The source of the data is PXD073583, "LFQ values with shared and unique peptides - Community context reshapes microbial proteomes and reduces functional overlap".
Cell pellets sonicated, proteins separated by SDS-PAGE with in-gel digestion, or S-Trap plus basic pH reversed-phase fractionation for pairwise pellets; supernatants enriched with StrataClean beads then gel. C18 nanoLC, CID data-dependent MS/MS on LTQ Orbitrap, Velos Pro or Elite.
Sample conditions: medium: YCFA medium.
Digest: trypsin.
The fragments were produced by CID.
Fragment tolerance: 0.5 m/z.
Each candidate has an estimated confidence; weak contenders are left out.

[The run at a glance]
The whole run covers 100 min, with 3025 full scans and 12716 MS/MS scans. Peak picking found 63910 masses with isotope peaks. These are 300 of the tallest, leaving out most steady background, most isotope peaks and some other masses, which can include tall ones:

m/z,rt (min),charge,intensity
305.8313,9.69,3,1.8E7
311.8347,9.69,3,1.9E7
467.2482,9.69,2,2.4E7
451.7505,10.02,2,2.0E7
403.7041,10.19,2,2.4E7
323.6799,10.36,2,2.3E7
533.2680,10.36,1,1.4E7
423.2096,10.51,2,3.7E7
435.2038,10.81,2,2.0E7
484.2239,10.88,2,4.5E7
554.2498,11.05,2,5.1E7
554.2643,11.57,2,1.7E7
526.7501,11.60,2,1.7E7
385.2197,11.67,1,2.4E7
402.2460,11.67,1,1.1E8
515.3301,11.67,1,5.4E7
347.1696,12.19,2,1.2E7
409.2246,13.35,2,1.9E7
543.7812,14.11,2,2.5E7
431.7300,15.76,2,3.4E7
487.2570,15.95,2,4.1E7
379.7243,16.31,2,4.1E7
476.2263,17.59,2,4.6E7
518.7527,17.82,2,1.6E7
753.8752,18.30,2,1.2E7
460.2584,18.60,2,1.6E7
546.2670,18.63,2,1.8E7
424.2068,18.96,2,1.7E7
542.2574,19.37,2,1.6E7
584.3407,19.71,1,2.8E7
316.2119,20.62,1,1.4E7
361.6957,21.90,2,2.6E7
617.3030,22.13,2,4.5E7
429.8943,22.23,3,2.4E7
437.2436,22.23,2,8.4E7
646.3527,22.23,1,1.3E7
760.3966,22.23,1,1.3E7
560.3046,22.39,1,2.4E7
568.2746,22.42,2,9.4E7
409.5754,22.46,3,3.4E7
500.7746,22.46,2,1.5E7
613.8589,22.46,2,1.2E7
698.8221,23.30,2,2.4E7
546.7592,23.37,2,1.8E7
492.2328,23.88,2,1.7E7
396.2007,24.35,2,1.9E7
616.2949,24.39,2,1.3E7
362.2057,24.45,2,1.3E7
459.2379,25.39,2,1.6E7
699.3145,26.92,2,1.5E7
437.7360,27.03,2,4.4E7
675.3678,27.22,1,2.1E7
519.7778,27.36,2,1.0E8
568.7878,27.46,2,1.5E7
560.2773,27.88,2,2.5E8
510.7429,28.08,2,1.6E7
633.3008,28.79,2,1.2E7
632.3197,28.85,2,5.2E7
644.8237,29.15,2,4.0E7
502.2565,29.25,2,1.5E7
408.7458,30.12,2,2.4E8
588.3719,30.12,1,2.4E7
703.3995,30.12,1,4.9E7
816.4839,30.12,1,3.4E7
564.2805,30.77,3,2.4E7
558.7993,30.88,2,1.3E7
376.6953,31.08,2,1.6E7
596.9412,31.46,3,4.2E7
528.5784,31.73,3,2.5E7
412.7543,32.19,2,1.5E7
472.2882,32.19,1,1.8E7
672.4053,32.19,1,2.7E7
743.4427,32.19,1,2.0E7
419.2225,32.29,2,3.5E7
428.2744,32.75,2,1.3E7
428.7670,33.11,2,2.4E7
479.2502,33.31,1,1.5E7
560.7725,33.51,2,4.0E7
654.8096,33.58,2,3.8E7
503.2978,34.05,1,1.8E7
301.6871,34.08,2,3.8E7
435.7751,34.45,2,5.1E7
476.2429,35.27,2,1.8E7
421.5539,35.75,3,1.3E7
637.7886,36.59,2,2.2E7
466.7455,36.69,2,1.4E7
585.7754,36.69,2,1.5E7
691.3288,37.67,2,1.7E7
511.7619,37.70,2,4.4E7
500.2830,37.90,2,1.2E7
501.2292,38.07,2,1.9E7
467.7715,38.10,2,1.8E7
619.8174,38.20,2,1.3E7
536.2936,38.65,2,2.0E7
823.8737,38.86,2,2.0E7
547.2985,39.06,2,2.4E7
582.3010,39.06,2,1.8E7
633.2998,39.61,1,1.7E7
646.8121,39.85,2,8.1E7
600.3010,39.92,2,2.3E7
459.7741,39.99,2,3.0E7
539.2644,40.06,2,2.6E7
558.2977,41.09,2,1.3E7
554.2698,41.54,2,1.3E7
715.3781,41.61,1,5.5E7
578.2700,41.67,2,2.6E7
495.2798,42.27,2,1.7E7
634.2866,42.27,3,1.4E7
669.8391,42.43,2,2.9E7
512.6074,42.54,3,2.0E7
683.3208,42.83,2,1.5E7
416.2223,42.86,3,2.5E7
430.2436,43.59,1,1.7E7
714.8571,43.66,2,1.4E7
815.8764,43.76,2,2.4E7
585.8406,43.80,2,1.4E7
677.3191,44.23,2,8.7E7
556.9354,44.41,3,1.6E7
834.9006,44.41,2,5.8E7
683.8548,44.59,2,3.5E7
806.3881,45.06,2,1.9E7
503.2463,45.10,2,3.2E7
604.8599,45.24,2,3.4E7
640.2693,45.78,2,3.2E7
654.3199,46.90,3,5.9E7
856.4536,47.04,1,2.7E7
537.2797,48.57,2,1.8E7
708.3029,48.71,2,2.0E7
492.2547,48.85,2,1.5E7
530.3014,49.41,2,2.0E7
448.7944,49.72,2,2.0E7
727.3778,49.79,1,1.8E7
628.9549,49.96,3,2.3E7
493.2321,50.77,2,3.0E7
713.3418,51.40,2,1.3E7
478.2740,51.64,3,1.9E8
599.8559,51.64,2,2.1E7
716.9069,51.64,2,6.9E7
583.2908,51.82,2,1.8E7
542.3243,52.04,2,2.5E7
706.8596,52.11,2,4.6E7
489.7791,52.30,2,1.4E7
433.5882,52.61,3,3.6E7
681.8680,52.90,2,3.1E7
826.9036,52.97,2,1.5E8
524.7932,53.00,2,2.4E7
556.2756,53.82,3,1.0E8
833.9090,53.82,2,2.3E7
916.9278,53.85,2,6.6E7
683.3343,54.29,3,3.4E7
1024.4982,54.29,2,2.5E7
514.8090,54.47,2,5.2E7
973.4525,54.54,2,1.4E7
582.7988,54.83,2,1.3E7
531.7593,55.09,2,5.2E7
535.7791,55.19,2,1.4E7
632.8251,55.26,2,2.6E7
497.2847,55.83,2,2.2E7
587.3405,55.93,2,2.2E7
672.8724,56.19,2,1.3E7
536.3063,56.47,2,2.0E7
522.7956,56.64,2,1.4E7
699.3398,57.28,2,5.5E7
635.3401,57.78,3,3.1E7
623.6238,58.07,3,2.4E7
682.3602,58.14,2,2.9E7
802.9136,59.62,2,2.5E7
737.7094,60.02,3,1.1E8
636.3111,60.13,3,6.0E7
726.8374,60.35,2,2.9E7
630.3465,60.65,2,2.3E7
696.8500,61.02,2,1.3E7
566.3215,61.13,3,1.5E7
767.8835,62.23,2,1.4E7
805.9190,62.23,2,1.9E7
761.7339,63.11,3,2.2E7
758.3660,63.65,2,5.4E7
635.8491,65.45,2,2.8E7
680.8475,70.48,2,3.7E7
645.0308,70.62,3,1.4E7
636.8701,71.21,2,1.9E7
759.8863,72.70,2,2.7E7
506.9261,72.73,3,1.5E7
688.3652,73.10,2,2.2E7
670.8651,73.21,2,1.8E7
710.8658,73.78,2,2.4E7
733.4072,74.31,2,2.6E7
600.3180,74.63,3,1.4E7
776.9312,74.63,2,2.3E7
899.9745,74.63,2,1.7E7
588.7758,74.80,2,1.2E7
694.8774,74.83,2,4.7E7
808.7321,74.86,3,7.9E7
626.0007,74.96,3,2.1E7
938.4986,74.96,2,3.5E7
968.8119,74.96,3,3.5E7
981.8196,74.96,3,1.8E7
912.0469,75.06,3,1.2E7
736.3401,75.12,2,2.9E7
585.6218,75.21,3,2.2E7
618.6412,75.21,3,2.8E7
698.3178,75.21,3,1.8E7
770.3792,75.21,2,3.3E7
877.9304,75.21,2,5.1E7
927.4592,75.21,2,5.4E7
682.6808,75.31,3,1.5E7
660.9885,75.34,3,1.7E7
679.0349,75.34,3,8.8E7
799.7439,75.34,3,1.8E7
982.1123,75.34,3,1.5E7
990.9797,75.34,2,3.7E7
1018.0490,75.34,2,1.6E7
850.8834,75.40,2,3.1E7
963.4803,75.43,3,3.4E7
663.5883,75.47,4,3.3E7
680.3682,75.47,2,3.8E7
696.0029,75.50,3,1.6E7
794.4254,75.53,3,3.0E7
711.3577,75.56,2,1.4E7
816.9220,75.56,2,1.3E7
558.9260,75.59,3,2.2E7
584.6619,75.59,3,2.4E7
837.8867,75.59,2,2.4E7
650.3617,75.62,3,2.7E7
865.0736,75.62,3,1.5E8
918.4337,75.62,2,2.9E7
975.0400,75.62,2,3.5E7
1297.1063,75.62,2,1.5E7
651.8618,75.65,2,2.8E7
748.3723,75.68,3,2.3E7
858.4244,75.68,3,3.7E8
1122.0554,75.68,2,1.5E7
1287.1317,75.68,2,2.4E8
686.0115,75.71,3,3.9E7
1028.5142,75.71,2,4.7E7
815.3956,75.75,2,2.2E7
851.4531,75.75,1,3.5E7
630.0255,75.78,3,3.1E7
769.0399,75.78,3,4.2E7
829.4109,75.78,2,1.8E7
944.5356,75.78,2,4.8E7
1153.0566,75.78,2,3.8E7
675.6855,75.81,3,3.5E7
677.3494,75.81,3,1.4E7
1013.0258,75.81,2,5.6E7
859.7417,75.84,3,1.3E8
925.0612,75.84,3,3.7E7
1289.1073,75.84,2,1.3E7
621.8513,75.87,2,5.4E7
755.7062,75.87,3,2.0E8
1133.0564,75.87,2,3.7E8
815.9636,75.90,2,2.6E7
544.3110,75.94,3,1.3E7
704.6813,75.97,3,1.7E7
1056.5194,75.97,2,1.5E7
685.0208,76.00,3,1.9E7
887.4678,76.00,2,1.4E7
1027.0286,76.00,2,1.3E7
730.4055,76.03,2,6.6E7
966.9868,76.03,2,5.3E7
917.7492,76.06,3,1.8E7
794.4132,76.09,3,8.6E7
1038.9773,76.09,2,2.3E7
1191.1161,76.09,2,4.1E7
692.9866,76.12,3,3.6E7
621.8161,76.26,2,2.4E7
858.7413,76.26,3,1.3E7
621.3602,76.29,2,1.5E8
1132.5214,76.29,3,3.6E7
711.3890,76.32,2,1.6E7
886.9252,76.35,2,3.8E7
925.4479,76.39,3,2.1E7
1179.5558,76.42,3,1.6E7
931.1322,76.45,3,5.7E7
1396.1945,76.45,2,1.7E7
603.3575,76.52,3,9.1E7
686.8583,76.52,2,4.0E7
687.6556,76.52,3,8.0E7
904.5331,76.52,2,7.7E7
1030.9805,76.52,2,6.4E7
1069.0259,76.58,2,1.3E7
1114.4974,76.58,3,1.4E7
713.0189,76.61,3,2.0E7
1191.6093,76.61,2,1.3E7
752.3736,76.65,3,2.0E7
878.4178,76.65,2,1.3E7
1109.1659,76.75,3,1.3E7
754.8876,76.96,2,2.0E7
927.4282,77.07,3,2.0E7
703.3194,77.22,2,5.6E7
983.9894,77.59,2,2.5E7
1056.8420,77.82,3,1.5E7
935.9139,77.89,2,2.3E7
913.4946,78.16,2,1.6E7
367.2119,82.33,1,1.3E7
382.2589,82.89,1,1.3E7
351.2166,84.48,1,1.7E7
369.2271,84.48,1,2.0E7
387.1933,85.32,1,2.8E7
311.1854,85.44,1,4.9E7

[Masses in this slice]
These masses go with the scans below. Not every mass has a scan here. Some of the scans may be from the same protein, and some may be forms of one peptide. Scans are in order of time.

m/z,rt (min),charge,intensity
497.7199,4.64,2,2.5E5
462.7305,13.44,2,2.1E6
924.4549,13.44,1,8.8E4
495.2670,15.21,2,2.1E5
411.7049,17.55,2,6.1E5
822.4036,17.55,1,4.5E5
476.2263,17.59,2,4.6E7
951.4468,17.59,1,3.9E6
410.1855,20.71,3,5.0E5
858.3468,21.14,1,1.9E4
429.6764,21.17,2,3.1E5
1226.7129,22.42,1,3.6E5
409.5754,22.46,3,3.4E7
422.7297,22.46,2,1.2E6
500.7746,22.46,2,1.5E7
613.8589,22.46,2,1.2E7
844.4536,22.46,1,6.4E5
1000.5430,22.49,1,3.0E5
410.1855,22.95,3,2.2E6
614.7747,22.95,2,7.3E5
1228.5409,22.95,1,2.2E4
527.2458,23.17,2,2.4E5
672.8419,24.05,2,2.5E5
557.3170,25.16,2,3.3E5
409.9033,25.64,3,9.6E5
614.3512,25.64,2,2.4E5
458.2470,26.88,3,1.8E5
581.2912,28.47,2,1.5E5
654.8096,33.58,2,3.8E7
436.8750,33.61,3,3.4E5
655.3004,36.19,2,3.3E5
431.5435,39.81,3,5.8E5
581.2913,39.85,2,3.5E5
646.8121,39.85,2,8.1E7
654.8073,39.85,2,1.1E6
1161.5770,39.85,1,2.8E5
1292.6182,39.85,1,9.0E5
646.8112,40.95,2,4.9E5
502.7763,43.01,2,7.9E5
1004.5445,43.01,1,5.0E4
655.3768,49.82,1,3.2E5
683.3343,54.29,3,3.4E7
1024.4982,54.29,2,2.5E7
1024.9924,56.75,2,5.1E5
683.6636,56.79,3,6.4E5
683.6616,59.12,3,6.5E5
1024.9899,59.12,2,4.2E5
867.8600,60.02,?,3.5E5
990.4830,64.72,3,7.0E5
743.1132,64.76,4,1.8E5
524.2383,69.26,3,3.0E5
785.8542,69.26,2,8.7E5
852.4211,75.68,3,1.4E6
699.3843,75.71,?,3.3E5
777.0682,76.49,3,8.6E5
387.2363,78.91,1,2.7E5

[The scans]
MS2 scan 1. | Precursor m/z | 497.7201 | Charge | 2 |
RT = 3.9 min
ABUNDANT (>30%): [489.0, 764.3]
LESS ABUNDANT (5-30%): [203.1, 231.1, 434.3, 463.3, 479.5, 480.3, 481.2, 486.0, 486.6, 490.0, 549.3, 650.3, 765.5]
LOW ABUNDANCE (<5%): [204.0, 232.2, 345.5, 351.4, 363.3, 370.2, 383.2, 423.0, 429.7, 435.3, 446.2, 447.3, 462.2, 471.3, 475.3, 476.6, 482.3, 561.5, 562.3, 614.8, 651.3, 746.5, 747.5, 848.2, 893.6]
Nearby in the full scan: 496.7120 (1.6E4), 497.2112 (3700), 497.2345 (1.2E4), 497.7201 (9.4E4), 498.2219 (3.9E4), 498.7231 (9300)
Proposed sequence: TENTDATDK
ID confidence: firm, 99%
Runners-up: none close
Peak assignments: y3 363.3, y4 434.3, y5 549.3, y6 650.3, y7 764.3, b2 231.1, b4 446.2, y7-H2O 746.5, a2 203.1, precursor-H2O++ 489.0, y4 13C 435.3, y6 13C 651.3, y7-H2O 13C 747.5, y7 13C 765.5

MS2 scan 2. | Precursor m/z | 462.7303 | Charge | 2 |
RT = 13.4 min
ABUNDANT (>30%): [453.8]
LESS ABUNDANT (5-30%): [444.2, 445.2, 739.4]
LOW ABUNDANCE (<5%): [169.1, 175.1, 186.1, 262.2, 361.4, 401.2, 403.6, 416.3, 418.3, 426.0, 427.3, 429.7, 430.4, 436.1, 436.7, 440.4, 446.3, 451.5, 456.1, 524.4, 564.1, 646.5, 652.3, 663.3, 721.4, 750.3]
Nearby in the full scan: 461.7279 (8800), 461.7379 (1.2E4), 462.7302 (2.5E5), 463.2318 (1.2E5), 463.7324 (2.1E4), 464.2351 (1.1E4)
Proposed sequence: GQSQYVSR
ID confidence: firm, 99%
Runners-up: none close
Peak assignments: y2 262.2, y4 524.4, y5 652.3, y6 739.4, b2 186.1, b6 663.3, precursor-H2O++ 453.8

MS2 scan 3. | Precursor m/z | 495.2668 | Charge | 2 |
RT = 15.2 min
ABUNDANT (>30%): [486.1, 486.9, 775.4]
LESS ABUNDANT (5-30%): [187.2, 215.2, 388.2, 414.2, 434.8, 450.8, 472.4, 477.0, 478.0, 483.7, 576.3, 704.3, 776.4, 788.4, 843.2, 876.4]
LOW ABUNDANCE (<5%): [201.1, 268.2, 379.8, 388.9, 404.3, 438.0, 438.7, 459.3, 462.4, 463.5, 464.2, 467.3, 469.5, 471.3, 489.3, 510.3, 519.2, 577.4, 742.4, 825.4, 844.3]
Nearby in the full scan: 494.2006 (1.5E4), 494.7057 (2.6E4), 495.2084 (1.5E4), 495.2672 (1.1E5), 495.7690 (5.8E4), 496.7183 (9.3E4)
Proposed sequence: LTAQGDSAVK
ID confidence: firm, 99%
Runners-up: none close
Peak assignments: y4 404.3, y5 519.2, y6 576.3, y7 704.3, y8 775.4, y8++ 388.2, y9 876.4, y9++ 438.7, b2 215.2, b4 414.2, b5 471.3, b3-H2O 268.2, b9-H2O 825.4, a2 187.2, precursor-H2O++ 486.1, y6 13C 577.4, y8 13C 776.4

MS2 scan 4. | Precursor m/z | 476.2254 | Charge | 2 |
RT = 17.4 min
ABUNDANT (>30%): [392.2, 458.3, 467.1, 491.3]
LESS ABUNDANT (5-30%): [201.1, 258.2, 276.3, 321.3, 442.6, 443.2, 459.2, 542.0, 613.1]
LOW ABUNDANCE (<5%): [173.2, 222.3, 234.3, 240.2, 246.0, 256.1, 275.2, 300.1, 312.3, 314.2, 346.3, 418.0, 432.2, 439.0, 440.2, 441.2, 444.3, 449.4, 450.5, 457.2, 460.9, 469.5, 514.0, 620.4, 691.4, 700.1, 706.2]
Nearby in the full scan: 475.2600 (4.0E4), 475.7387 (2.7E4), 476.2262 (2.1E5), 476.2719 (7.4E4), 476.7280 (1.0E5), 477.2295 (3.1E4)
Proposed sequence: EMAEVASSK
ID confidence: firm, 99%
Runners-up: none close
Peak assignments: y2 234.3, y3 321.3, y4 392.2, y5 491.3, y6 620.4, y7 691.4, y7++ 346.3, b3-H2O 314.2, b4-H2O 443.2, precursor-H2O++ 467.1, b4-H2O 13C 444.3

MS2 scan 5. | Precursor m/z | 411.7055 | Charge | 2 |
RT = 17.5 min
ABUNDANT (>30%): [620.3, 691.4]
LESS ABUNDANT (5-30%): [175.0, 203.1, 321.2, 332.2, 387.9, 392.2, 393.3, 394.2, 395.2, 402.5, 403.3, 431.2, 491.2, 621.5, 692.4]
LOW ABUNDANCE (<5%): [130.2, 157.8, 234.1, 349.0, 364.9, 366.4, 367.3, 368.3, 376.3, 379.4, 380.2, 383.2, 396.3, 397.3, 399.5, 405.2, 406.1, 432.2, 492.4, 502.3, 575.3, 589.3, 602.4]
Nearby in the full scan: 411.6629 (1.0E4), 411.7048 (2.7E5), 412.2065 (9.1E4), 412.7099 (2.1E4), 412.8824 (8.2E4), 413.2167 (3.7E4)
Against scan 4, this peptide measures about 129.04 Da lighter. Shared peaks include that scan's y3, y4, y5, y6 and y7.
Proposed sequence: MAEVASSK
ID confidence: firm, 99%
Runners-up: none close
Peak assignments: y3 321.2, y4 392.2, y5 491.2, y6 620.3, y7 691.4, b2 203.1, b3 332.2, b4 431.2, b5 502.3, b6 589.3, y1-NH3 130.2, a2 175.0, precursor-H2O++ 402.5, b4 13C 432.2, y5 13C 492.4, y6 13C 621.5, y7 13C 692.4

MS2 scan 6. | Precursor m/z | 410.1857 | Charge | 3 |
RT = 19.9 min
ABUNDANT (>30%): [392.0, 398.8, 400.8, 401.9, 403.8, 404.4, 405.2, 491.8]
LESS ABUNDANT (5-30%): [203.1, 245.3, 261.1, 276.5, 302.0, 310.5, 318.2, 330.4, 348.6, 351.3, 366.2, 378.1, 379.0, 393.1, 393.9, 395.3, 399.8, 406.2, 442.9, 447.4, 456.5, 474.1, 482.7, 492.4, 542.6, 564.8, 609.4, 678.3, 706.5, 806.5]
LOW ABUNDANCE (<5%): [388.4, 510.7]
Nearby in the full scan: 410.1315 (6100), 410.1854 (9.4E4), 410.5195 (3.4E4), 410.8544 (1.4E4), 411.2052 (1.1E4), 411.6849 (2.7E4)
Proposed sequence: TYHMSGFSGNK
ID confidence: firm, 99%
Runners-up: none close
Peak assignments: y2 261.1, y3 318.2, y4++ 203.1, y5++ 276.5, y6 609.4, y7++ 348.6, y9++ 482.7, b5++ 310.5, b8++ 456.5, y7-H2O 678.3, b6-H2O++ 330.4, b7-H2O++ 403.8, precursor-H2O+++ 404.4

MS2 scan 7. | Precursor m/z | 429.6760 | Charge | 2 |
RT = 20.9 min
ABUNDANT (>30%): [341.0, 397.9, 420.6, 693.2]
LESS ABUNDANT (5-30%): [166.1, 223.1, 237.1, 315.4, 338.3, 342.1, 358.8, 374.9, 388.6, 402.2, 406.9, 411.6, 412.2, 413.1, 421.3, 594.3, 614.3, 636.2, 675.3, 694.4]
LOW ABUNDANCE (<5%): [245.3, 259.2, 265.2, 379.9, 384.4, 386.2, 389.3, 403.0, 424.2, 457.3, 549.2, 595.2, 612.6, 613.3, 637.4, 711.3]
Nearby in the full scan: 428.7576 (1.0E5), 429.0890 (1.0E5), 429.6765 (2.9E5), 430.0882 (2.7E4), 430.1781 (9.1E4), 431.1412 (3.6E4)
Proposed sequence: TYHM[+15.9949]SGF
ID confidence: firm, 99%
Runners-up: none close
Peak assignments: y1 166.1, y2 223.1, y4 457.3, y5 594.3, b2 265.2, b3 402.2, b4 549.2, b5 636.2, b6 693.2, b6-H2O 675.3, a2 237.1, precursor-H2O++ 420.6, y5 13C 595.2, b5 13C 637.4, b6 13C 694.4

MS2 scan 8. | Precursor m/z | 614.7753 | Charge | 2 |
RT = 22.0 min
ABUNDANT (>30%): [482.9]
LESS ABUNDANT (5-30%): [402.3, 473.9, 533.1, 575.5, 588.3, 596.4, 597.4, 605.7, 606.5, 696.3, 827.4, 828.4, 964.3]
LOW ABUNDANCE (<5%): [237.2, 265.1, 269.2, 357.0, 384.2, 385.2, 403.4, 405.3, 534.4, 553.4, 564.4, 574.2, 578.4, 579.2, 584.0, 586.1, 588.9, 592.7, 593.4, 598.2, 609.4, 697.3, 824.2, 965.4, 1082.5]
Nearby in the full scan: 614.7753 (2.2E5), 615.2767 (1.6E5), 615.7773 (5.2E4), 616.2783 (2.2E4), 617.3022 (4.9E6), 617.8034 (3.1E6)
Relative to scan 7, the neutral mass is about 370.20 Da heavier. Recurring here: scan 7's b3. Shifted by that mass: that scan's y4 to 827.4 (y8 here), y5 to 964.3 (y9 here).
Proposed sequence: TYHMSGFSGNK
ID confidence: firm, 99%
Runners-up: none close
Peak assignments: y4 405.3, y6 609.4, y7 696.3, y8 827.4, y9 964.3, y9++ 482.9, y10++ 564.4, b3 402.3, b4 533.1, b10 1082.5, y9-H2O++ 473.9, b3-H2O 384.2, a2 237.2, precursor-H2O++ 605.7, b3-H2O 13C 385.2, b3 13C 403.4, y7 13C 697.3, y8 13C 828.4, y9 13C 965.4

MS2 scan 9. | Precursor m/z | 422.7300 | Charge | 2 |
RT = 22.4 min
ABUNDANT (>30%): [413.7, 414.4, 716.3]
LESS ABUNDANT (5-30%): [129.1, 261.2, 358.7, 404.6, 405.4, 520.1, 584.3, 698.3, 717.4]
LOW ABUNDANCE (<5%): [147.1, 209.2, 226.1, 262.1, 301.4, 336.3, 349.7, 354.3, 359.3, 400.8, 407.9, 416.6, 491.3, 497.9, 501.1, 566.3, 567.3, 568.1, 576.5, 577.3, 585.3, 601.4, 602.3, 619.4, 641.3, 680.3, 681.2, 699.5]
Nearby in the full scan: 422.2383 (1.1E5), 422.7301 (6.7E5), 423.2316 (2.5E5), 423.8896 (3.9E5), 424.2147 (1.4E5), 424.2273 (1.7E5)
Proposed sequence: KPQTEGGK
ID confidence: firm, 99%
Runners-up: none close
Peak assignments: y3 261.2, y5 491.3, y6 619.4, y7 716.3, y7++ 358.7, b2 226.1, b5 584.3, b7 698.3, y1-H2O 129.1, y6-H2O 601.4, y6-NH3 602.3, b2-NH3 209.2, b3-H2O 336.3, b5-H2O 566.3, b5-NH3 567.3, precursor-H2O++ 413.7, b5 13C 585.3, b7 13C 699.5, y7 13C 717.4

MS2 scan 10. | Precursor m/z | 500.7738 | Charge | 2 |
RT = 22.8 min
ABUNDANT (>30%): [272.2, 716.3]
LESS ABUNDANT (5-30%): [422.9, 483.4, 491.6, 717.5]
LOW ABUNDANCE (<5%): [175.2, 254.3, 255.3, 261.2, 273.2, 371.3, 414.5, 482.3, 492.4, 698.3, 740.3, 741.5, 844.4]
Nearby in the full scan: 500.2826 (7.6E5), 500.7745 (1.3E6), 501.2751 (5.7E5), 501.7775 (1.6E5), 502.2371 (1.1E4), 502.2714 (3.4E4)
Relative to scan 9, this peptide measures about 156.09 Da heavier. The two peak together, so the shorter may have broken off the longer in the ion source. Shared peaks include that scan's y3 and y7. Moved by the same mass: that scan's b5 to 740.3 (b7 here).
Proposed sequence: GVKPQTEGGK
ID confidence: good, 85%
Runners-up: none close
Peak assignments: y3 261.2, y7 716.3, y8 844.4, y8++ 422.9, b7 740.3, y7-H2O 698.3, a5 482.3, precursor-H2O++ 491.6, y7 13C 717.5, b7 13C 741.5

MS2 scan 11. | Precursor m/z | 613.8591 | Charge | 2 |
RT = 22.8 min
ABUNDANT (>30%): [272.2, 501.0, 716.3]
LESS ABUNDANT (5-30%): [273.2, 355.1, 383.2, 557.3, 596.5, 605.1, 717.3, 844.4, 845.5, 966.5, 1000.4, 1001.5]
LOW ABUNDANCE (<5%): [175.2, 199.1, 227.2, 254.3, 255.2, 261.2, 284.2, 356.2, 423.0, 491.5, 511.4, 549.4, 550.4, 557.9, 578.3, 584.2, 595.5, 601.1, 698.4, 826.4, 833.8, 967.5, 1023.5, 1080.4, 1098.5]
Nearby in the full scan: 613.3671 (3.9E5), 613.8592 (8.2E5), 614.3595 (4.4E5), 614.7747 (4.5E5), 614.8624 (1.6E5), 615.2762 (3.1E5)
Compared with scan 10, this peptide measures about 226.17 Da heavier. The two peak together, so the shorter may have broken off the longer in the ion source. Recurring here: that scan's y3, y7 and y8. Shifted by that mass: scan 10's b7 to 966.5 (b9 here).
Proposed sequence: LLGVKPQTEGGK
ID confidence: firm, 99%
Runners-up: none close
Peak assignments: y3 261.2, y7 716.3, y8 844.4, y10 1000.4, y10++ 501.0, y11++ 557.3, b2 227.2, b3 284.2, b4 383.2, b9 966.5, b10 1023.5, y7-H2O 698.4, y8-H2O 826.4, a2 199.1, a4 355.1, precursor-H2O++ 605.1, y7 13C 717.3, y8 13C 845.5, b9 13C 967.5, y10 13C 1001.5

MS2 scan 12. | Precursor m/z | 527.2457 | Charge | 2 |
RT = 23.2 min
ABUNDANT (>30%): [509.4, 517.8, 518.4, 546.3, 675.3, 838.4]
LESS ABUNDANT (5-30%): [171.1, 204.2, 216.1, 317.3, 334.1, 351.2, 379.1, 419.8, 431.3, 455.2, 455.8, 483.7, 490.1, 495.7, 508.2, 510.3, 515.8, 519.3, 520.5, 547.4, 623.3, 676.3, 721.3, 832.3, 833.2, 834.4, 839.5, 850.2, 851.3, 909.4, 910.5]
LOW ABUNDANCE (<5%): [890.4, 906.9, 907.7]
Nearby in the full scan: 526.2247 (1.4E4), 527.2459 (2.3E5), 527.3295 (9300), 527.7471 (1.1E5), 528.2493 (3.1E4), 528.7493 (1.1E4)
Proposed sequence: SGAYEDNIGK
ID confidence: firm, 99%
Runners-up: none close
Peak assignments: y2 204.2, y3 317.3, y4 431.3, y5 546.3, y6 675.3, y7 838.4, y7++ 419.8, y8 909.4, y8++ 455.2, y9++ 483.7, b3 216.1, b4 379.1, b5 508.2, b6 623.3, b5-H2O 490.1, b8-H2O 832.3, b8-NH3 833.2, b9-NH3 890.4, a4 351.2, precursor-H2O++ 518.4, y5 13C 547.4, y6 13C 676.3, b8-NH3 13C 834.4, y7 13C 839.5, y8 13C 910.5

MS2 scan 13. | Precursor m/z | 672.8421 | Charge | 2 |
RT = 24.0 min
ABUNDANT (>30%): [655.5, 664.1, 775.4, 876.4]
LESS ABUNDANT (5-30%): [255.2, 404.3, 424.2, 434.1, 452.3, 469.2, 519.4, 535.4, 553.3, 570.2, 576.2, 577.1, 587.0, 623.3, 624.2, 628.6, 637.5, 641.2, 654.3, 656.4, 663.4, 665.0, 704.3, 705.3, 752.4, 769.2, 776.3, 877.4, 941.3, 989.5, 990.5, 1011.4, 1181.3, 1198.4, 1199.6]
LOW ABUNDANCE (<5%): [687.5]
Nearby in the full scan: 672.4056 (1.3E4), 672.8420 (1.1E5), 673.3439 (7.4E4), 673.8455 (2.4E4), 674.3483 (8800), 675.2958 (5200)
Compared with scan 3, this peptide measures about 355.15 Da heavier. The peaks in common include scan 3's y4, y6, y7, y8 and y9. Shifted by that mass: that scan's b2 to 570.2 (b6 here), b4 to 769.2 (b8 here).
Proposed sequence: GPSNLTAQGDSAVK
ID confidence: firm, 99%
Runners-up: none close
Peak assignments: y4 404.3, y6 576.2, y7 704.3, y8 775.4, y9 876.4, y10 989.5, b5 469.2, b6 570.2, b7 641.2, b8 769.2, b10 941.3, b13 1198.4, y12-H2O++ 587.0, b6-NH3 553.3, b7-H2O 623.3, b7-NH3 624.2, b11-NH3 1011.4, precursor-H2O++ 664.1, y6 13C 577.1, y7 13C 705.3, y8 13C 776.3, y9 13C 877.4, y10 13C 990.5

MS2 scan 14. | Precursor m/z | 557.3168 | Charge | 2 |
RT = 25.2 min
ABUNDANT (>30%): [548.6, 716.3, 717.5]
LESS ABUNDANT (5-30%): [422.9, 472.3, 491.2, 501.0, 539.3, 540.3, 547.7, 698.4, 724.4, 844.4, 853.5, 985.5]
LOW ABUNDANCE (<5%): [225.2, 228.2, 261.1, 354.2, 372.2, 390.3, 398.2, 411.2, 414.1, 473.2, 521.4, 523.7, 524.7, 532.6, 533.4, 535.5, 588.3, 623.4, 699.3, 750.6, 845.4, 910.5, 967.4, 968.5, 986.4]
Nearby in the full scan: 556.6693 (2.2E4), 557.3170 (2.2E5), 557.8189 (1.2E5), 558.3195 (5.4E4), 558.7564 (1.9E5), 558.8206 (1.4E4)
Relative to scan 11, this peptide measures about 113.08 Da lighter. Shared peaks include that scan's y3, y7, y8 and y10++. Moved by the same mass: scan 11's b9 to 853.5 (b8 here), b10 to 910.5 (b9 here).
Proposed sequence: LGVKPQTEGGK
ID confidence: firm, 99%
Runners-up: none close
Peak assignments: y3 261.1, y5 491.2, y7 716.3, y8 844.4, y8++ 422.9, y9++ 472.3, y10++ 501.0, b4 398.2, b6 623.4, b7 724.4, b8 853.5, b9 910.5, b10 967.4, y4-H2O 372.2, y7-H2O 698.4, precursor-H2O++ 548.6, y7 13C 717.5, y8 13C 845.4, b10 13C 968.5

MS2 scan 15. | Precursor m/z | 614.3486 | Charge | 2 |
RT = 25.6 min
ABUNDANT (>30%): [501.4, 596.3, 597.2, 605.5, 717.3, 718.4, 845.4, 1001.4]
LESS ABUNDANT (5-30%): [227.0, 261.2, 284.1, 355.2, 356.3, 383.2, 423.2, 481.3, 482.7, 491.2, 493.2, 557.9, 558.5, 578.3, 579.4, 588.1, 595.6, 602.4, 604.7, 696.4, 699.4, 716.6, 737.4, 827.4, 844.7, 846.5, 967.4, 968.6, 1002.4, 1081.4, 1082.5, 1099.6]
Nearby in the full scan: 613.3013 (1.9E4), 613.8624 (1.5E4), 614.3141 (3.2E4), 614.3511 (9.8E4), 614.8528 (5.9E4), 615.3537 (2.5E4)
Compared with scan 11, the neutral mass is about 0.98 Da heavier. The peaks in common include that scan's b2, b3, b4, y3 and y10++.
Proposed sequence: LLGVKPQ[+0.9840]TEGGK
ID confidence: firm, 98%
Runners-up: none close
Peak assignments: y3 261.2, y5 491.2, y7 717.3, y8 845.4, y8++ 423.2, y10 1001.4, y10++ 501.4, y11++ 557.9, b2 227.0, b3 284.1, b4 383.2, b7 737.4, b9 967.4, b11 1081.4, y7-H2O 699.4, y8-H2O 827.4, b5-H2O 493.2, a4 355.2, precursor-H2O++ 605.5, y7 13C 718.4, y8 13C 846.5, b9 13C 968.6, y10 13C 1002.4, b11 13C 1082.5

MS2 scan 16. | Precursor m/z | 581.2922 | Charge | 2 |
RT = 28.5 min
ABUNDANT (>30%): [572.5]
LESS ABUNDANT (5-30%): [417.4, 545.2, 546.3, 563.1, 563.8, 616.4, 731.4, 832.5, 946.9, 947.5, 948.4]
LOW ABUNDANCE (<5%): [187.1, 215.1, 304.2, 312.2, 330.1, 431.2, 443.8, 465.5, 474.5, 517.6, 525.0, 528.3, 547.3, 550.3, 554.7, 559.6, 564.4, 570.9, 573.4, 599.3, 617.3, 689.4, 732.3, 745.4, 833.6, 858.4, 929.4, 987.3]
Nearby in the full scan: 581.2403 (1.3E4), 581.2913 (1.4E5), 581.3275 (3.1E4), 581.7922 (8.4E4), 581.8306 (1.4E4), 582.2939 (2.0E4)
Proposed sequence: LTDTDAQLER
ID confidence: firm, 99%
Runners-up: none close
Peak assignments: y2 304.2, y3 417.4, y4 545.2, y5 616.4, y6 731.4, y7 832.5, y8 947.5, y8++ 474.5, b2 215.1, b3 330.1, b4 431.2, b5 546.3, b6 617.3, b7 745.4, b8 858.4, y8-H2O 929.4, b3-H2O 312.2, a2 187.1, precursor-H2O++ 572.5, b5 13C 547.3, y6 13C 732.3, y7 13C 833.6, y8 13C 948.4

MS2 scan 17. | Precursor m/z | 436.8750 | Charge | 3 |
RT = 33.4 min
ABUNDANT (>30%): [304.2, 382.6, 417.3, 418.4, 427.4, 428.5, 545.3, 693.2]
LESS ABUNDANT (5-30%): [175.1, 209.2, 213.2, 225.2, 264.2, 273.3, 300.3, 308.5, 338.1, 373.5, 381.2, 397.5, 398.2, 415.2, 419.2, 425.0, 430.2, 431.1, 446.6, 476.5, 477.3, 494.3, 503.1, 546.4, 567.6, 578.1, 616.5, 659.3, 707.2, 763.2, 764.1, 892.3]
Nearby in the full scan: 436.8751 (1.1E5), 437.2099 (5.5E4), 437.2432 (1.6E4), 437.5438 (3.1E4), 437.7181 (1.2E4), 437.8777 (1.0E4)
Compared with scan 16, this peptide measures about 147.03 Da heavier. Recurring here: scan 16's y2, y3, y4 and y5. Shifted by that mass: that scan's b3 to 477.3 (b4 here), b4 to 578.1 (b5 here), b5 to 693.2 (b6 here), b7 to 892.3 (b8 here).
Proposed sequence: M[+15.9949]LTDTDAQLER
ID confidence: firm, 99%
Runners-up: none close
Peak assignments: y1 175.1, y2 304.2, y3 417.3, y3++ 209.2, y4 545.3, y4++ 273.3, y5 616.5, y5++ 308.5, b4 477.3, b5 578.1, b6 693.2, b7++ 382.6, b8 892.3, b8++ 446.6, b9++ 503.1, b10++ 567.6, b6-H2O++ 338.1, b9-H2O++ 494.3, precursor-H2O+++ 431.1, y3 13C 418.4, y4 13C 546.4

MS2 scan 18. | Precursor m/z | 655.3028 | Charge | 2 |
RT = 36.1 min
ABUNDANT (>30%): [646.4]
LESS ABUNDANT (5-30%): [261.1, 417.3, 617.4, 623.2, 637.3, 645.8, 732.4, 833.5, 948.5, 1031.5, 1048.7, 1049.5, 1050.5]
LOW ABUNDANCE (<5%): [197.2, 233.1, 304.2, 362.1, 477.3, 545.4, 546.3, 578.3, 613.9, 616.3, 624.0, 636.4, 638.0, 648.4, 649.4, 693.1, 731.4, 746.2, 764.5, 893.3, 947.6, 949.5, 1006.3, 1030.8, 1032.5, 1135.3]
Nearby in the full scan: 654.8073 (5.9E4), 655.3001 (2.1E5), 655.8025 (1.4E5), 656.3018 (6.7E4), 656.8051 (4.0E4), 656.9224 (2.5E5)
Compared with scan 17, this peptide measures about 0.99 Da heavier. Shared peaks include scan 17's b4, b5 and y2.
Proposed sequence: M[+15.9949]LTDTDAQ[+0.9840]LER
ID confidence: firm, 99%
Runners-up: none close
Peak assignments: y2 304.2, y4 546.3, y5 617.4, y6 732.4, y7 833.5, y8 948.5, y9 1049.5, b2 261.1, b3 362.1, b4 477.3, b5 578.3, b8 893.3, y9-H2O 1031.5, a2 233.1, precursor-H2O++ 646.4, y8 13C 949.5, y9 13C 1050.5

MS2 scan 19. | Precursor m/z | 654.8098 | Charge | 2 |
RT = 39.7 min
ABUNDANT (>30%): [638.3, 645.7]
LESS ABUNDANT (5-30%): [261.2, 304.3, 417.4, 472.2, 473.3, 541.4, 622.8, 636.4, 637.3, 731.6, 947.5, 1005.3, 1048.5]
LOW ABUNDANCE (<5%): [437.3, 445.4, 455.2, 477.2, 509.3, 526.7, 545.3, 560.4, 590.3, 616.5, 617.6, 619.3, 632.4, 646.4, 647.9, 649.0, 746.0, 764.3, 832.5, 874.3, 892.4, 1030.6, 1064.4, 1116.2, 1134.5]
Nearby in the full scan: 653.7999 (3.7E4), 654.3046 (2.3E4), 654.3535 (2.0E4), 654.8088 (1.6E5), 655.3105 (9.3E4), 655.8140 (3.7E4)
The same neutral mass as scan 17, at another charge, but 6 min later. The peaks in common include scan 17's b4, b8, y2, y3, y4 and y5.
Proposed sequence: M[+15.9949]LTDTDAQLER
ID confidence: firm, 99%
Runners-up: none close
Peak assignments: y2 304.3, y3 417.4, y4 545.3, y5 616.5, y7 832.5, y8 947.5, y9 1048.5, b2 261.2, b4 477.2, b7 764.3, b8 892.4, b9 1005.3, b10 1134.5, y9-H2O 1030.6, b5-H2O 560.4, b8-H2O 874.3, precursor-H2O++ 645.7

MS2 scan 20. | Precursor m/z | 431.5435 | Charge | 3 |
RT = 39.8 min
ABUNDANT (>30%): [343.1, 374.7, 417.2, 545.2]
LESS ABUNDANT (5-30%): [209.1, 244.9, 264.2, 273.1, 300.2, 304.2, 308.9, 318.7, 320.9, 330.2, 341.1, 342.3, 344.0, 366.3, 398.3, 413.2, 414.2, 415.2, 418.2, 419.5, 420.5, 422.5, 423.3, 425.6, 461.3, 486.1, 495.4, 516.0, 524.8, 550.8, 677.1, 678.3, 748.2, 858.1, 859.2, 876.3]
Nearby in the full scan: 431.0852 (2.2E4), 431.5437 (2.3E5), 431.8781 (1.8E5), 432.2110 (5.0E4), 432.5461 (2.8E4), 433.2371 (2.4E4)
Against scan 17, the neutral mass is about 15.99 Da lighter. Shared peaks include scan 17's y2, y3, y3++, y4 and y5++. Shifted by that mass, divided by the ion's charge: scan 17's b6 to 677.1, b7++ to 374.7, b8 to 876.3, b9++ to 495.4.
Proposed sequence: MLTDTDAQLER
ID confidence: firm, 99%
Runners-up: none close
Peak assignments: y2 304.2, y3 417.2, y3++ 209.1, y4 545.2, y5++ 308.9, y9++ 524.8, b2 244.9, b6 677.1, b7 748.2, b7++ 374.7, b8 876.3, b9++ 495.4, b6-H2O++ 330.2, b9-H2O++ 486.1, b10-H2O++ 550.8, precursor-H2O+++ 425.6, y3 13C 418.2, b6 13C 678.3

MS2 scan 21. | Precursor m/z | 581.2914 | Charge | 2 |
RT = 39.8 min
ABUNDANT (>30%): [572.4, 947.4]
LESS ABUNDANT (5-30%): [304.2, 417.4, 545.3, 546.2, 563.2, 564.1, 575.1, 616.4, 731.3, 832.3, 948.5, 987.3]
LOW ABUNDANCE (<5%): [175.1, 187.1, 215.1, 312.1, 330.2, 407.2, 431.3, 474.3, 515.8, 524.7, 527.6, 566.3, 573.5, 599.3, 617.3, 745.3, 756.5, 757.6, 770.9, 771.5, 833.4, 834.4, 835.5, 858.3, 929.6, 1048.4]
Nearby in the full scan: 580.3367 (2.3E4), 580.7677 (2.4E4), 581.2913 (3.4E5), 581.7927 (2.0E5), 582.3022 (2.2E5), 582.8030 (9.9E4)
Same precursor as scan 16, but 11 min later. Recurring here: scan 16's y2, y3, y4, y5, y6, y7, y8 and y8++.
Proposed sequence: LTDTDAQLER
ID confidence: firm, 99%
Runners-up: none close
Peak assignments: y1 175.1, y2 304.2, y3 417.4, y4 545.3, y5 616.4, y6 731.3, y7 832.3, y8 947.4, y8++ 474.3, y9 1048.4, y9++ 524.7, b2 215.1, b3 330.2, b4 431.3, b5 546.2, b7 745.3, b8 858.3, b9 987.3, y9-H2O++ 515.8, b3-H2O 312.1, a2 187.1, precursor-H2O++ 572.4, y7 13C 833.4, y8 13C 948.5

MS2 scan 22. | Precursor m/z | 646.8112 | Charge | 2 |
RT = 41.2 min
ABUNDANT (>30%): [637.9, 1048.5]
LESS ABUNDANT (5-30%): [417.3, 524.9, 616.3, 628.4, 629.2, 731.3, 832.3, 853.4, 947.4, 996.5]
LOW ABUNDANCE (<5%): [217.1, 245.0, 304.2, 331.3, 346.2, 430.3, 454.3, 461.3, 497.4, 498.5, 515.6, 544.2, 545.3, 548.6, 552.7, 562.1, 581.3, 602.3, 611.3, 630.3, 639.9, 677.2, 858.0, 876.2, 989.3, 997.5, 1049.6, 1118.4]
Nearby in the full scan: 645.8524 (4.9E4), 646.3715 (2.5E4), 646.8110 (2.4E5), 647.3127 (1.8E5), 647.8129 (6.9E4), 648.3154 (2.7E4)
Same neutral mass as scan 20, in a different charge state. Shared peaks include that scan's b2, b6, b8, y2, y3, y4 and y9++.
Proposed sequence: MLTDTDAQLER
ID confidence: firm, 99%
Runners-up: none close
Peak assignments: y2 304.2, y3 417.3, y4 545.3, y5 616.3, y6 731.3, y7 832.3, y8 947.4, y9 1048.5, y9++ 524.9, y10++ 581.3, b2 245.0, b3 346.2, b4 461.3, b5 562.1, b6 677.2, b8 876.2, b9 989.3, b10 1118.4, b5-H2O 544.2, a2 217.1, precursor-H2O++ 637.9, y9 13C 1049.6

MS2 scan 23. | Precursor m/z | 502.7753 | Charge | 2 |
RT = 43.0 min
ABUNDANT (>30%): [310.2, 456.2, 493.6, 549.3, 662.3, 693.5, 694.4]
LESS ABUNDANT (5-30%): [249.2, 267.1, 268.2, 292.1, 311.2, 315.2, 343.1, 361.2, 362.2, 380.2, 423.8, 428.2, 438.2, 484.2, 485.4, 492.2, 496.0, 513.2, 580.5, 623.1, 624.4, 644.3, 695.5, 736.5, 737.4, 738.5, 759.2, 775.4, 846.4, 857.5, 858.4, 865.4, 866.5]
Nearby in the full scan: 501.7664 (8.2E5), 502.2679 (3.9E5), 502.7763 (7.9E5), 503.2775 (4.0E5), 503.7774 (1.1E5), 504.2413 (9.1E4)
Proposed sequence: ASAIIGMDVK
ID confidence: firm, 99%
Runners-up: none close
Peak assignments: y3 361.2, y4 492.2, y5 549.3, y6 662.3, y7 775.4, y8 846.4, y8++ 423.8, b4 343.1, b5 456.2, b6 513.2, b7 644.3, b9 858.4, b5-H2O 438.2, a4 315.2, a5 428.2, precursor-H2O++ 493.6

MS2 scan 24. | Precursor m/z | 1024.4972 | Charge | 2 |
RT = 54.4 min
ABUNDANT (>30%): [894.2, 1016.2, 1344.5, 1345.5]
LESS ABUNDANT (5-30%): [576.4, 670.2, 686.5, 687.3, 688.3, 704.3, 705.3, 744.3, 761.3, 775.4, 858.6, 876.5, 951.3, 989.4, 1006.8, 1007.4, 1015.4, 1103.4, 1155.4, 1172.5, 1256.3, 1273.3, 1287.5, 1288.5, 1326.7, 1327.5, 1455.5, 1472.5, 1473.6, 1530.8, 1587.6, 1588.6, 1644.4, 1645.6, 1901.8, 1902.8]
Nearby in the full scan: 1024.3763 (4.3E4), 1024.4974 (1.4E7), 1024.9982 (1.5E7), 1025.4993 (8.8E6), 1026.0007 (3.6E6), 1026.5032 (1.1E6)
Relative to scan 13, the neutral mass is about 703.31 Da heavier. The peaks in common include scan 13's y6, y8, y9 and y10. Moved by the same mass: scan 13's b5 to 1172.5 (b11 here), b6 to 1273.3 (b12 here), b8 to 1472.5 (b14 here), b10 to 1644.4 (b16 here), b13 to 1901.8 (b19 here).
Proposed sequence: FNAQGWGPSNLTAQGDSAVK
ID confidence: firm, 99%
Runners-up: none close
Peak assignments: y6 576.4, y8 775.4, y9 876.5, y10 989.4, y11 1103.4, y13 1287.5, y15 1530.8, y16 1587.6, y18++ 894.2, b7 761.3, b11 1172.5, b12 1273.3, b14 1472.5, b16 1644.4, b19 1901.8, b7-NH3 744.3, b11-NH3 1155.4, b12-NH3 1256.3, b14-NH3 1455.5, b6-NH3 or y7-NH3 687.3, b6 or y7 704.3, y17++ or b8 858.6, y14 or b13 1344.5, precursor-H2O++ 1015.4, y13 13C 1288.5, b14 13C 1473.6, y16 13C 1588.6, b16 13C 1645.6, b19 13C 1902.8

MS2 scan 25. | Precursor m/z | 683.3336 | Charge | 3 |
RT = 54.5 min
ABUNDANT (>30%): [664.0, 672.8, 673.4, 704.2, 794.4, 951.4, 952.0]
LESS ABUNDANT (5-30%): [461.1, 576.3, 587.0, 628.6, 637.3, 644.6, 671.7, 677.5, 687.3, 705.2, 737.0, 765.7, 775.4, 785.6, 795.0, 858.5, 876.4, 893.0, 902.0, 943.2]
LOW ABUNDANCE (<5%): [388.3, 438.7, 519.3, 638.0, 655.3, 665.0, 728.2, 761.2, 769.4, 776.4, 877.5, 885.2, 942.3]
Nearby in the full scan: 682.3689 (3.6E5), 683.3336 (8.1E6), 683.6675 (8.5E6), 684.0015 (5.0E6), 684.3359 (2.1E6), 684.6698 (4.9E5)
The same neutral mass as scan 24, at another charge and at about the same time. Recurring here: scan 24's b7, y6, y8 and y9.
Proposed sequence: FNAQGWGPSNLTAQGDSAVK
ID confidence: firm, 99%
Runners-up: none close
Peak assignments: y5 519.3, y6 576.3, y8 775.4, y8++ 388.3, y9 876.4, y9++ 438.7, y13++ 644.6, y16++ 794.4, y17++ 858.5, b4 461.1, b7 761.2, b12++ 637.3, b14++ 737.0, b18++ 902.0, b18-H2O++ 893.0, b11++ or y12-H2O++ 587.0, b13-H2O++ or y14-H2O++ 664.0, y14++ or b13++ 672.8, b6 or y7 704.2, y15++ or b15++ 765.7, b19++ or y19++ 951.4, precursor-H2O+++ 677.5, y8 13C 776.4, y9 13C 877.5

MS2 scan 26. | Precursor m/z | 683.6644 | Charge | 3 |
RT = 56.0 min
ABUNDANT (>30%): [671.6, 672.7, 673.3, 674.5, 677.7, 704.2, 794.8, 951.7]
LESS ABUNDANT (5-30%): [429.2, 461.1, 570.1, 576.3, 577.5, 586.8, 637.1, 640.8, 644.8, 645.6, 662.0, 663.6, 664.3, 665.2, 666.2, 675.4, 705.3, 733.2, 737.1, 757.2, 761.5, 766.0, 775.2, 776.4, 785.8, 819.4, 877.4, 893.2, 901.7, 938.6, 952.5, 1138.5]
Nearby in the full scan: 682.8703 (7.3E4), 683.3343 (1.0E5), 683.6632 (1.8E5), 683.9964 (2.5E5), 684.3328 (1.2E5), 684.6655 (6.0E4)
Against scan 25, the neutral mass is about 0.99 Da heavier. Recurring here: that scan's y6, y13++ and y16++.
Proposed sequence: FNAQGWGPSNLTAQ[+0.9840]GDSAVK
ID confidence: good, 85%
Runners-up: none close
Peak assignments: y6 576.3, y7 705.3, y8 776.4, y9 877.4, y13++ 644.8, y16++ 794.8, y19++ 951.7, b6 704.2, b11++ 586.8, b13++ 672.7, b15++ 766.0, y16-H2O++ 785.8, precursor-H2O+++ 677.7, y6 13C 577.5

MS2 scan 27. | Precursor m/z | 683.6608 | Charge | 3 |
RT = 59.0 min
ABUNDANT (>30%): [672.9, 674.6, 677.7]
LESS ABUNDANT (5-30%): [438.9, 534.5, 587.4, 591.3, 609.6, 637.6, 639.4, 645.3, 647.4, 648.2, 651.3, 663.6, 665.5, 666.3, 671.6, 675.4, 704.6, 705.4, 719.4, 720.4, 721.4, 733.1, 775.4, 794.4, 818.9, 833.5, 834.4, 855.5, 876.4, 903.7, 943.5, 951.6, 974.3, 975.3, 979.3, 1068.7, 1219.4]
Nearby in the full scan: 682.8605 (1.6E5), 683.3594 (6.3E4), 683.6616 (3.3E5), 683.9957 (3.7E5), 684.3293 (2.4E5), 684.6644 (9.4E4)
Compared with scan 25, this peptide measures about 0.98 Da heavier. The peaks in common include that scan's y8, y9, y9++ and y16++.
Proposed sequence: FN[+0.9840]AQGWGPSNLTAQGDSAVK
ID confidence: tentative, 60%
Runners-up: FNAQ[+0.9840]GWGPSNLTAQGDSAVK - speculative, 15%
These differ only in where the modification sits.
Peak assignments for the leading candidate: y7 704.6, y8 775.4, y9 876.4, y9++ 438.9, y14++ 672.9, y16++ 794.4, y19++ 951.6, b6 705.4, precursor-H2O+++ 677.7

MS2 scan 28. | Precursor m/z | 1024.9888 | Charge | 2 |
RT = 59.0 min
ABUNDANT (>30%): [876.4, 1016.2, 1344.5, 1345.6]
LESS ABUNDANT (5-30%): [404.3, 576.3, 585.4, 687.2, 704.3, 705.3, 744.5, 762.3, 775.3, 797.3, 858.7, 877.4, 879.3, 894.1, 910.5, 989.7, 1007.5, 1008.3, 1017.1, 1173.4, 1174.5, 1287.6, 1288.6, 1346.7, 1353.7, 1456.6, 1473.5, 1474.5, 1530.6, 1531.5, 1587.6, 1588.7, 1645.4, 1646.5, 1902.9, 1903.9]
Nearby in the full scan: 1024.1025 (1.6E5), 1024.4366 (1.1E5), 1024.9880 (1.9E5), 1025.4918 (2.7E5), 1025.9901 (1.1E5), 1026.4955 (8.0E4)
Relative to scan 24, this peptide measures about 0.98 Da heavier. Shared peaks include that scan's y6, y8, y9, y13, y16 and y18++.
Proposed sequence: FN[+0.9840]AQGWGPSNLTAQGDSAVK
ID confidence: fair, 80%
Runners-up: FNAQ[+0.9840]GWGPSNLTAQGDSAVK - speculative, 10%
These differ only in where the modification sits.
Peak assignments for the leading candidate: y4 404.3, y6 576.3, y7 704.3, y8 775.3, y9 876.4, y13 1287.6, y14 1344.5, y16 1587.6, y17++ 858.7, y18++ 894.1, b6 705.3, b7 762.3, b11 1173.4, b13 1345.6, b14 1473.5, b19 1902.9, b14-NH3 1456.6, b6-H2O or y7-NH3 687.2, b15 or y15 1530.6, precursor-H2O++ 1016.2, y9 13C 877.4, b11 13C 1174.5, y13 13C 1288.6, b13 13C 1346.7, b14 13C 1474.5, y16 13C 1588.7, b19 13C 1903.9

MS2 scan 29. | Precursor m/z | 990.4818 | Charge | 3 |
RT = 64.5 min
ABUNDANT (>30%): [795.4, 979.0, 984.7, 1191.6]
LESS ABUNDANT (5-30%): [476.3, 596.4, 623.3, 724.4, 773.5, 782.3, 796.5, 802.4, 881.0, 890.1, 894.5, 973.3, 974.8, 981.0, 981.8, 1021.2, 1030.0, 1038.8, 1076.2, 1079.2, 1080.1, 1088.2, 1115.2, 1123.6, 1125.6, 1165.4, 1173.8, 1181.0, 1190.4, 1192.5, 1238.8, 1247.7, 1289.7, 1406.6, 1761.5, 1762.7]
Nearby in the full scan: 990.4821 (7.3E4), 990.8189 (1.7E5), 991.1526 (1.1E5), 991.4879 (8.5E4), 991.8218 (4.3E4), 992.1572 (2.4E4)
Proposed sequence: QGGSYVQVSDEHYITNPEAVATFTSIR
ID confidence: good, 90%
Runners-up: none close
Peak assignments: y4 476.3, y5 623.3, y6 724.4, y7 795.4, y8 894.5, y11 1191.6, y11++ 596.4, y13 1406.6, y17++ 974.8, y19++ 1076.2, y20++ 1125.6, b14++ 782.3, b16++ 890.1, b19++ 1038.8, b20++ 1088.2, b21++ 1123.6, b23++ 1247.7, b8-NH3 802.4, b14-H2O++ 773.5, b20-H2O++ 1079.2, b16-H2O++ or y23+++ 881.0, b23-H2O++ or y22++ 1238.8, precursor-H2O+++ 984.7, y7 13C 796.5, y11 13C 1192.5

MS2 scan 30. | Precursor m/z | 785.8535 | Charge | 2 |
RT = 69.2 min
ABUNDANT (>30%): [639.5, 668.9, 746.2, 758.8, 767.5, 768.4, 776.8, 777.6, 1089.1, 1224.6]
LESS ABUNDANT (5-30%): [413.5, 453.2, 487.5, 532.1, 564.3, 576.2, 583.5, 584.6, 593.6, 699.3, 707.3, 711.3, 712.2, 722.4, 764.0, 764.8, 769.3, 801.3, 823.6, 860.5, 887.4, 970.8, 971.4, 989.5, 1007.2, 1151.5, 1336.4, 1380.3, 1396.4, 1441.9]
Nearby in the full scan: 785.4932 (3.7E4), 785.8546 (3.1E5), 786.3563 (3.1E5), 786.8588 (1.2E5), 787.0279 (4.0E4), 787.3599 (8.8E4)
Proposed sequence: AYLDTFNYYMNR
ID confidence: firm, 99%
Runners-up: none close
Peak assignments: y5 746.2, y6 860.5, y10 1336.4, y10++ 668.9, b5 564.3, b6 711.3, b9 1151.5, b11 1396.4, b8-NH3 971.4, precursor-H2O++ 776.8

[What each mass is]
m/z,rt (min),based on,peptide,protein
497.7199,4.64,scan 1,TENTDATDK,Arabinogalactan oligomer / maltooligosaccharide transport system substrate-binding protein (A0A1M6BE07)
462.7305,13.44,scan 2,GQSQYVSR,DUF5722 domain-containing protein (A0A1M6EJ03)
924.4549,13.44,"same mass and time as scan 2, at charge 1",GQSQYVSR,DUF5722 domain-containing protein (A0A1M6EJ03)
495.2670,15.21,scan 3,LTAQGDSAVK,Arabinogalactan oligomer / maltooligosaccharide transport system substrate-binding protein (A0A1M6BE07)
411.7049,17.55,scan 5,MAEVASSK,Arabinogalactan oligomer / maltooligosaccharide transport system substrate-binding protein (A0A1M6BE07)
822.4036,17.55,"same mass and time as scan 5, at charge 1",MAEVASSK,Arabinogalactan oligomer / maltooligosaccharide transport system substrate-binding protein (A0A1M6BE07)
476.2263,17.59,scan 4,EMAEVASSK,Arabinogalactan oligomer / maltooligosaccharide transport system substrate-binding protein (A0A1M6BE07)
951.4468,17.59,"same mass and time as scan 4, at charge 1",EMAEVASSK,Arabinogalactan oligomer / maltooligosaccharide transport system substrate-binding protein (A0A1M6BE07)
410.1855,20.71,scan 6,TYHMSGFSGNK,Arabinogalactan oligomer / maltooligosaccharide transport system substrate-binding protein (A0A1M6BE07)
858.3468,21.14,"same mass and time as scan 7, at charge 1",TYHM[+15.9949]SGF,Arabinogalactan oligomer / maltooligosaccharide transport system substrate-binding protein (A0A1M6BE07)
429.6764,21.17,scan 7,TYHM[+15.9949]SGF,Arabinogalactan oligomer / maltooligosaccharide transport system substrate-binding protein (A0A1M6BE07)
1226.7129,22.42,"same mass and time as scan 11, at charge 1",LLGVKPQTEGGK,Arabinogalactan oligomer / maltooligosaccharide transport system substrate-binding protein (A0A1M6BE07)
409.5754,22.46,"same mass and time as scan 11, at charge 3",LLGVKPQTEGGK,Arabinogalactan oligomer / maltooligosaccharide transport system substrate-binding protein (A0A1M6BE07)
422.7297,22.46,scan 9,KPQTEGGK,Arabinogalactan oligomer / maltooligosaccharide transport system substrate-binding protein (A0A1M6BE07)
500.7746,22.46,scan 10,GVKPQTEGGK,Arabinogalactan oligomer / maltooligosaccharide transport system substrate-binding protein (A0A1M6BE07)
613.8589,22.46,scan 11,LLGVKPQTEGGK,Arabinogalactan oligomer / maltooligosaccharide transport system substrate-binding protein (A0A1M6BE07)
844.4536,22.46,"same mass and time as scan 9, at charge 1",KPQTEGGK,Arabinogalactan oligomer / maltooligosaccharide transport system substrate-binding protein (A0A1M6BE07)
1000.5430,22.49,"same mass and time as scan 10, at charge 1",GVKPQTEGGK,Arabinogalactan oligomer / maltooligosaccharide transport system substrate-binding protein (A0A1M6BE07)
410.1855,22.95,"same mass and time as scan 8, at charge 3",TYHMSGFSGNK,Arabinogalactan oligomer / maltooligosaccharide transport system substrate-binding protein (A0A1M6BE07)
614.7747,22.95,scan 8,TYHMSGFSGNK,Arabinogalactan oligomer / maltooligosaccharide transport system substrate-binding protein (A0A1M6BE07)
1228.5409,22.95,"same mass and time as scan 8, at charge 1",TYHMSGFSGNK,Arabinogalactan oligomer / maltooligosaccharide transport system substrate-binding protein (A0A1M6BE07)
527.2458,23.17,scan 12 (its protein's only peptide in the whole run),SGAYEDNIGK,DUF4132 domain-containing protein (A0A1M5ZTS7) (rests on one peptide)
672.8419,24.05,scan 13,GPSNLTAQGDSAVK,Arabinogalactan oligomer / maltooligosaccharide transport system substrate-binding protein (A0A1M6BE07)
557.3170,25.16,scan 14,LGVKPQTEGGK,Arabinogalactan oligomer / maltooligosaccharide transport system substrate-binding protein (A0A1M6BE07)
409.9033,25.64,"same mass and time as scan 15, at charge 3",LLGVKPQ[+0.9840]TEGGK,Arabinogalactan oligomer / maltooligosaccharide transport system substrate-binding protein (A0A1M6BE07)
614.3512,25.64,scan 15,LLGVKPQ[+0.9840]TEGGK,Arabinogalactan oligomer / maltooligosaccharide transport system substrate-binding protein (A0A1M6BE07)
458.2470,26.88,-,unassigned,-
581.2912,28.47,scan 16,LTDTDAQLER,Arabinogalactan oligomer / maltooligosaccharide transport system substrate-binding protein (A0A1M6BE07)
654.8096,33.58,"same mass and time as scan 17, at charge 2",M[+15.9949]LTDTDAQLER,Arabinogalactan oligomer / maltooligosaccharide transport system substrate-binding protein (A0A1M6BE07)
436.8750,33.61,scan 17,M[+15.9949]LTDTDAQLER,Arabinogalactan oligomer / maltooligosaccharide transport system substrate-binding protein (A0A1M6BE07)
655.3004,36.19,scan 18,M[+15.9949]LTDTDAQ[+0.9840]LER,Arabinogalactan oligomer / maltooligosaccharide transport system substrate-binding protein (A0A1M6BE07)
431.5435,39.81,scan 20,MLTDTDAQLER,Arabinogalactan oligomer / maltooligosaccharide transport system substrate-binding protein (A0A1M6BE07)
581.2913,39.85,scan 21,LTDTDAQLER,Arabinogalactan oligomer / maltooligosaccharide transport system substrate-binding protein (A0A1M6BE07)
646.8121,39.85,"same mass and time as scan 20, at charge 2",MLTDTDAQLER,Arabinogalactan oligomer / maltooligosaccharide transport system substrate-binding protein (A0A1M6BE07)
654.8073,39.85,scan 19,M[+15.9949]LTDTDAQLER,Arabinogalactan oligomer / maltooligosaccharide transport system substrate-binding protein (A0A1M6BE07)
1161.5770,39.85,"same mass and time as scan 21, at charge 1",LTDTDAQLER,Arabinogalactan oligomer / maltooligosaccharide transport system substrate-binding protein (A0A1M6BE07)
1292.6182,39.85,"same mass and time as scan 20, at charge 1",MLTDTDAQLER,Arabinogalactan oligomer / maltooligosaccharide transport system substrate-binding protein (A0A1M6BE07)
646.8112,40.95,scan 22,MLTDTDAQLER,Arabinogalactan oligomer / maltooligosaccharide transport system substrate-binding protein (A0A1M6BE07)
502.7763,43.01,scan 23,ASAIIGMDVK,DUF5722 domain-containing protein (A0A1M6EJ03)
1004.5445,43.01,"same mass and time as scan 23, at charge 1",ASAIIGMDVK,DUF5722 domain-containing protein (A0A1M6EJ03)
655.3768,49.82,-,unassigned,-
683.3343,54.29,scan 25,FNAQGWGPSNLTAQGDSAVK,Arabinogalactan oligomer / maltooligosaccharide transport system substrate-binding protein (A0A1M6BE07)
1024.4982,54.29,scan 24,FNAQGWGPSNLTAQGDSAVK,Arabinogalactan oligomer / maltooligosaccharide transport system substrate-binding protein (A0A1M6BE07)
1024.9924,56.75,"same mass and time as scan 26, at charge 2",FNAQGWGPSNLTAQ[+0.9840]GDSAVK,Arabinogalactan oligomer / maltooligosaccharide transport system substrate-binding protein (A0A1M6BE07)
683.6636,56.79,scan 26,FNAQGWGPSNLTAQ[+0.9840]GDSAVK,Arabinogalactan oligomer / maltooligosaccharide transport system substrate-binding protein (A0A1M6BE07)
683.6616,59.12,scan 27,FN[+0.9840]AQGWGPSNLTAQGDSAVK (uncertain),"Arabinogalactan oligomer / maltooligosaccharide transport system substrate-binding protein (A0A1M6BE07), if the peptide is right"
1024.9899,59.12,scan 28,FN[+0.9840]AQGWGPSNLTAQGDSAVK (site uncertain),Arabinogalactan oligomer / maltooligosaccharide transport system substrate-binding protein (A0A1M6BE07)
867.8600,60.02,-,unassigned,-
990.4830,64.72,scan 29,QGGSYVQVSDEHYITNPEAVATFTSIR,DUF5722 domain-containing protein (A0A1M6EJ03)
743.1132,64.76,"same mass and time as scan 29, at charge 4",QGGSYVQVSDEHYITNPEAVATFTSIR,DUF5722 domain-containing protein (A0A1M6EJ03)
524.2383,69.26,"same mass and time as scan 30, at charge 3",AYLDTFNYYMNR,DUF5722 domain-containing protein (A0A1M6EJ03)
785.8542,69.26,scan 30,AYLDTFNYYMNR,DUF5722 domain-containing protein (A0A1M6EJ03)
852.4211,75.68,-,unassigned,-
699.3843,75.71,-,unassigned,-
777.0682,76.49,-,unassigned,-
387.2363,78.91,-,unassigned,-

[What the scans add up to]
- Scans 1, 3, 4, 5, 6, 7, 8, 9, 10, 11, 13, 14, 15, 16, 17, 18, 19, 20, 21, 22, 24, 25, 26 and 28: 14 peptides of Arabinogalactan oligomer / maltooligosaccharide transport system substrate-binding protein (SAMN02745229_03142, A0A1M6BE07, Butyrivibrio fibrisolvens). These scans cover residues 37-45, 266-274, 324-346 and 356-386 of its 452 residues. Scan 27 may belong here too.
- Scans 2, 23, 29 and 30: 4 peptides of DUF5722 domain-containing protein (SAMN02745229_03740, A0A1M6EJ03, Butyrivibrio fibrisolvens). These scans cover residues 125-151, 369-380, 405-412 and 531-540 of its 558 residues.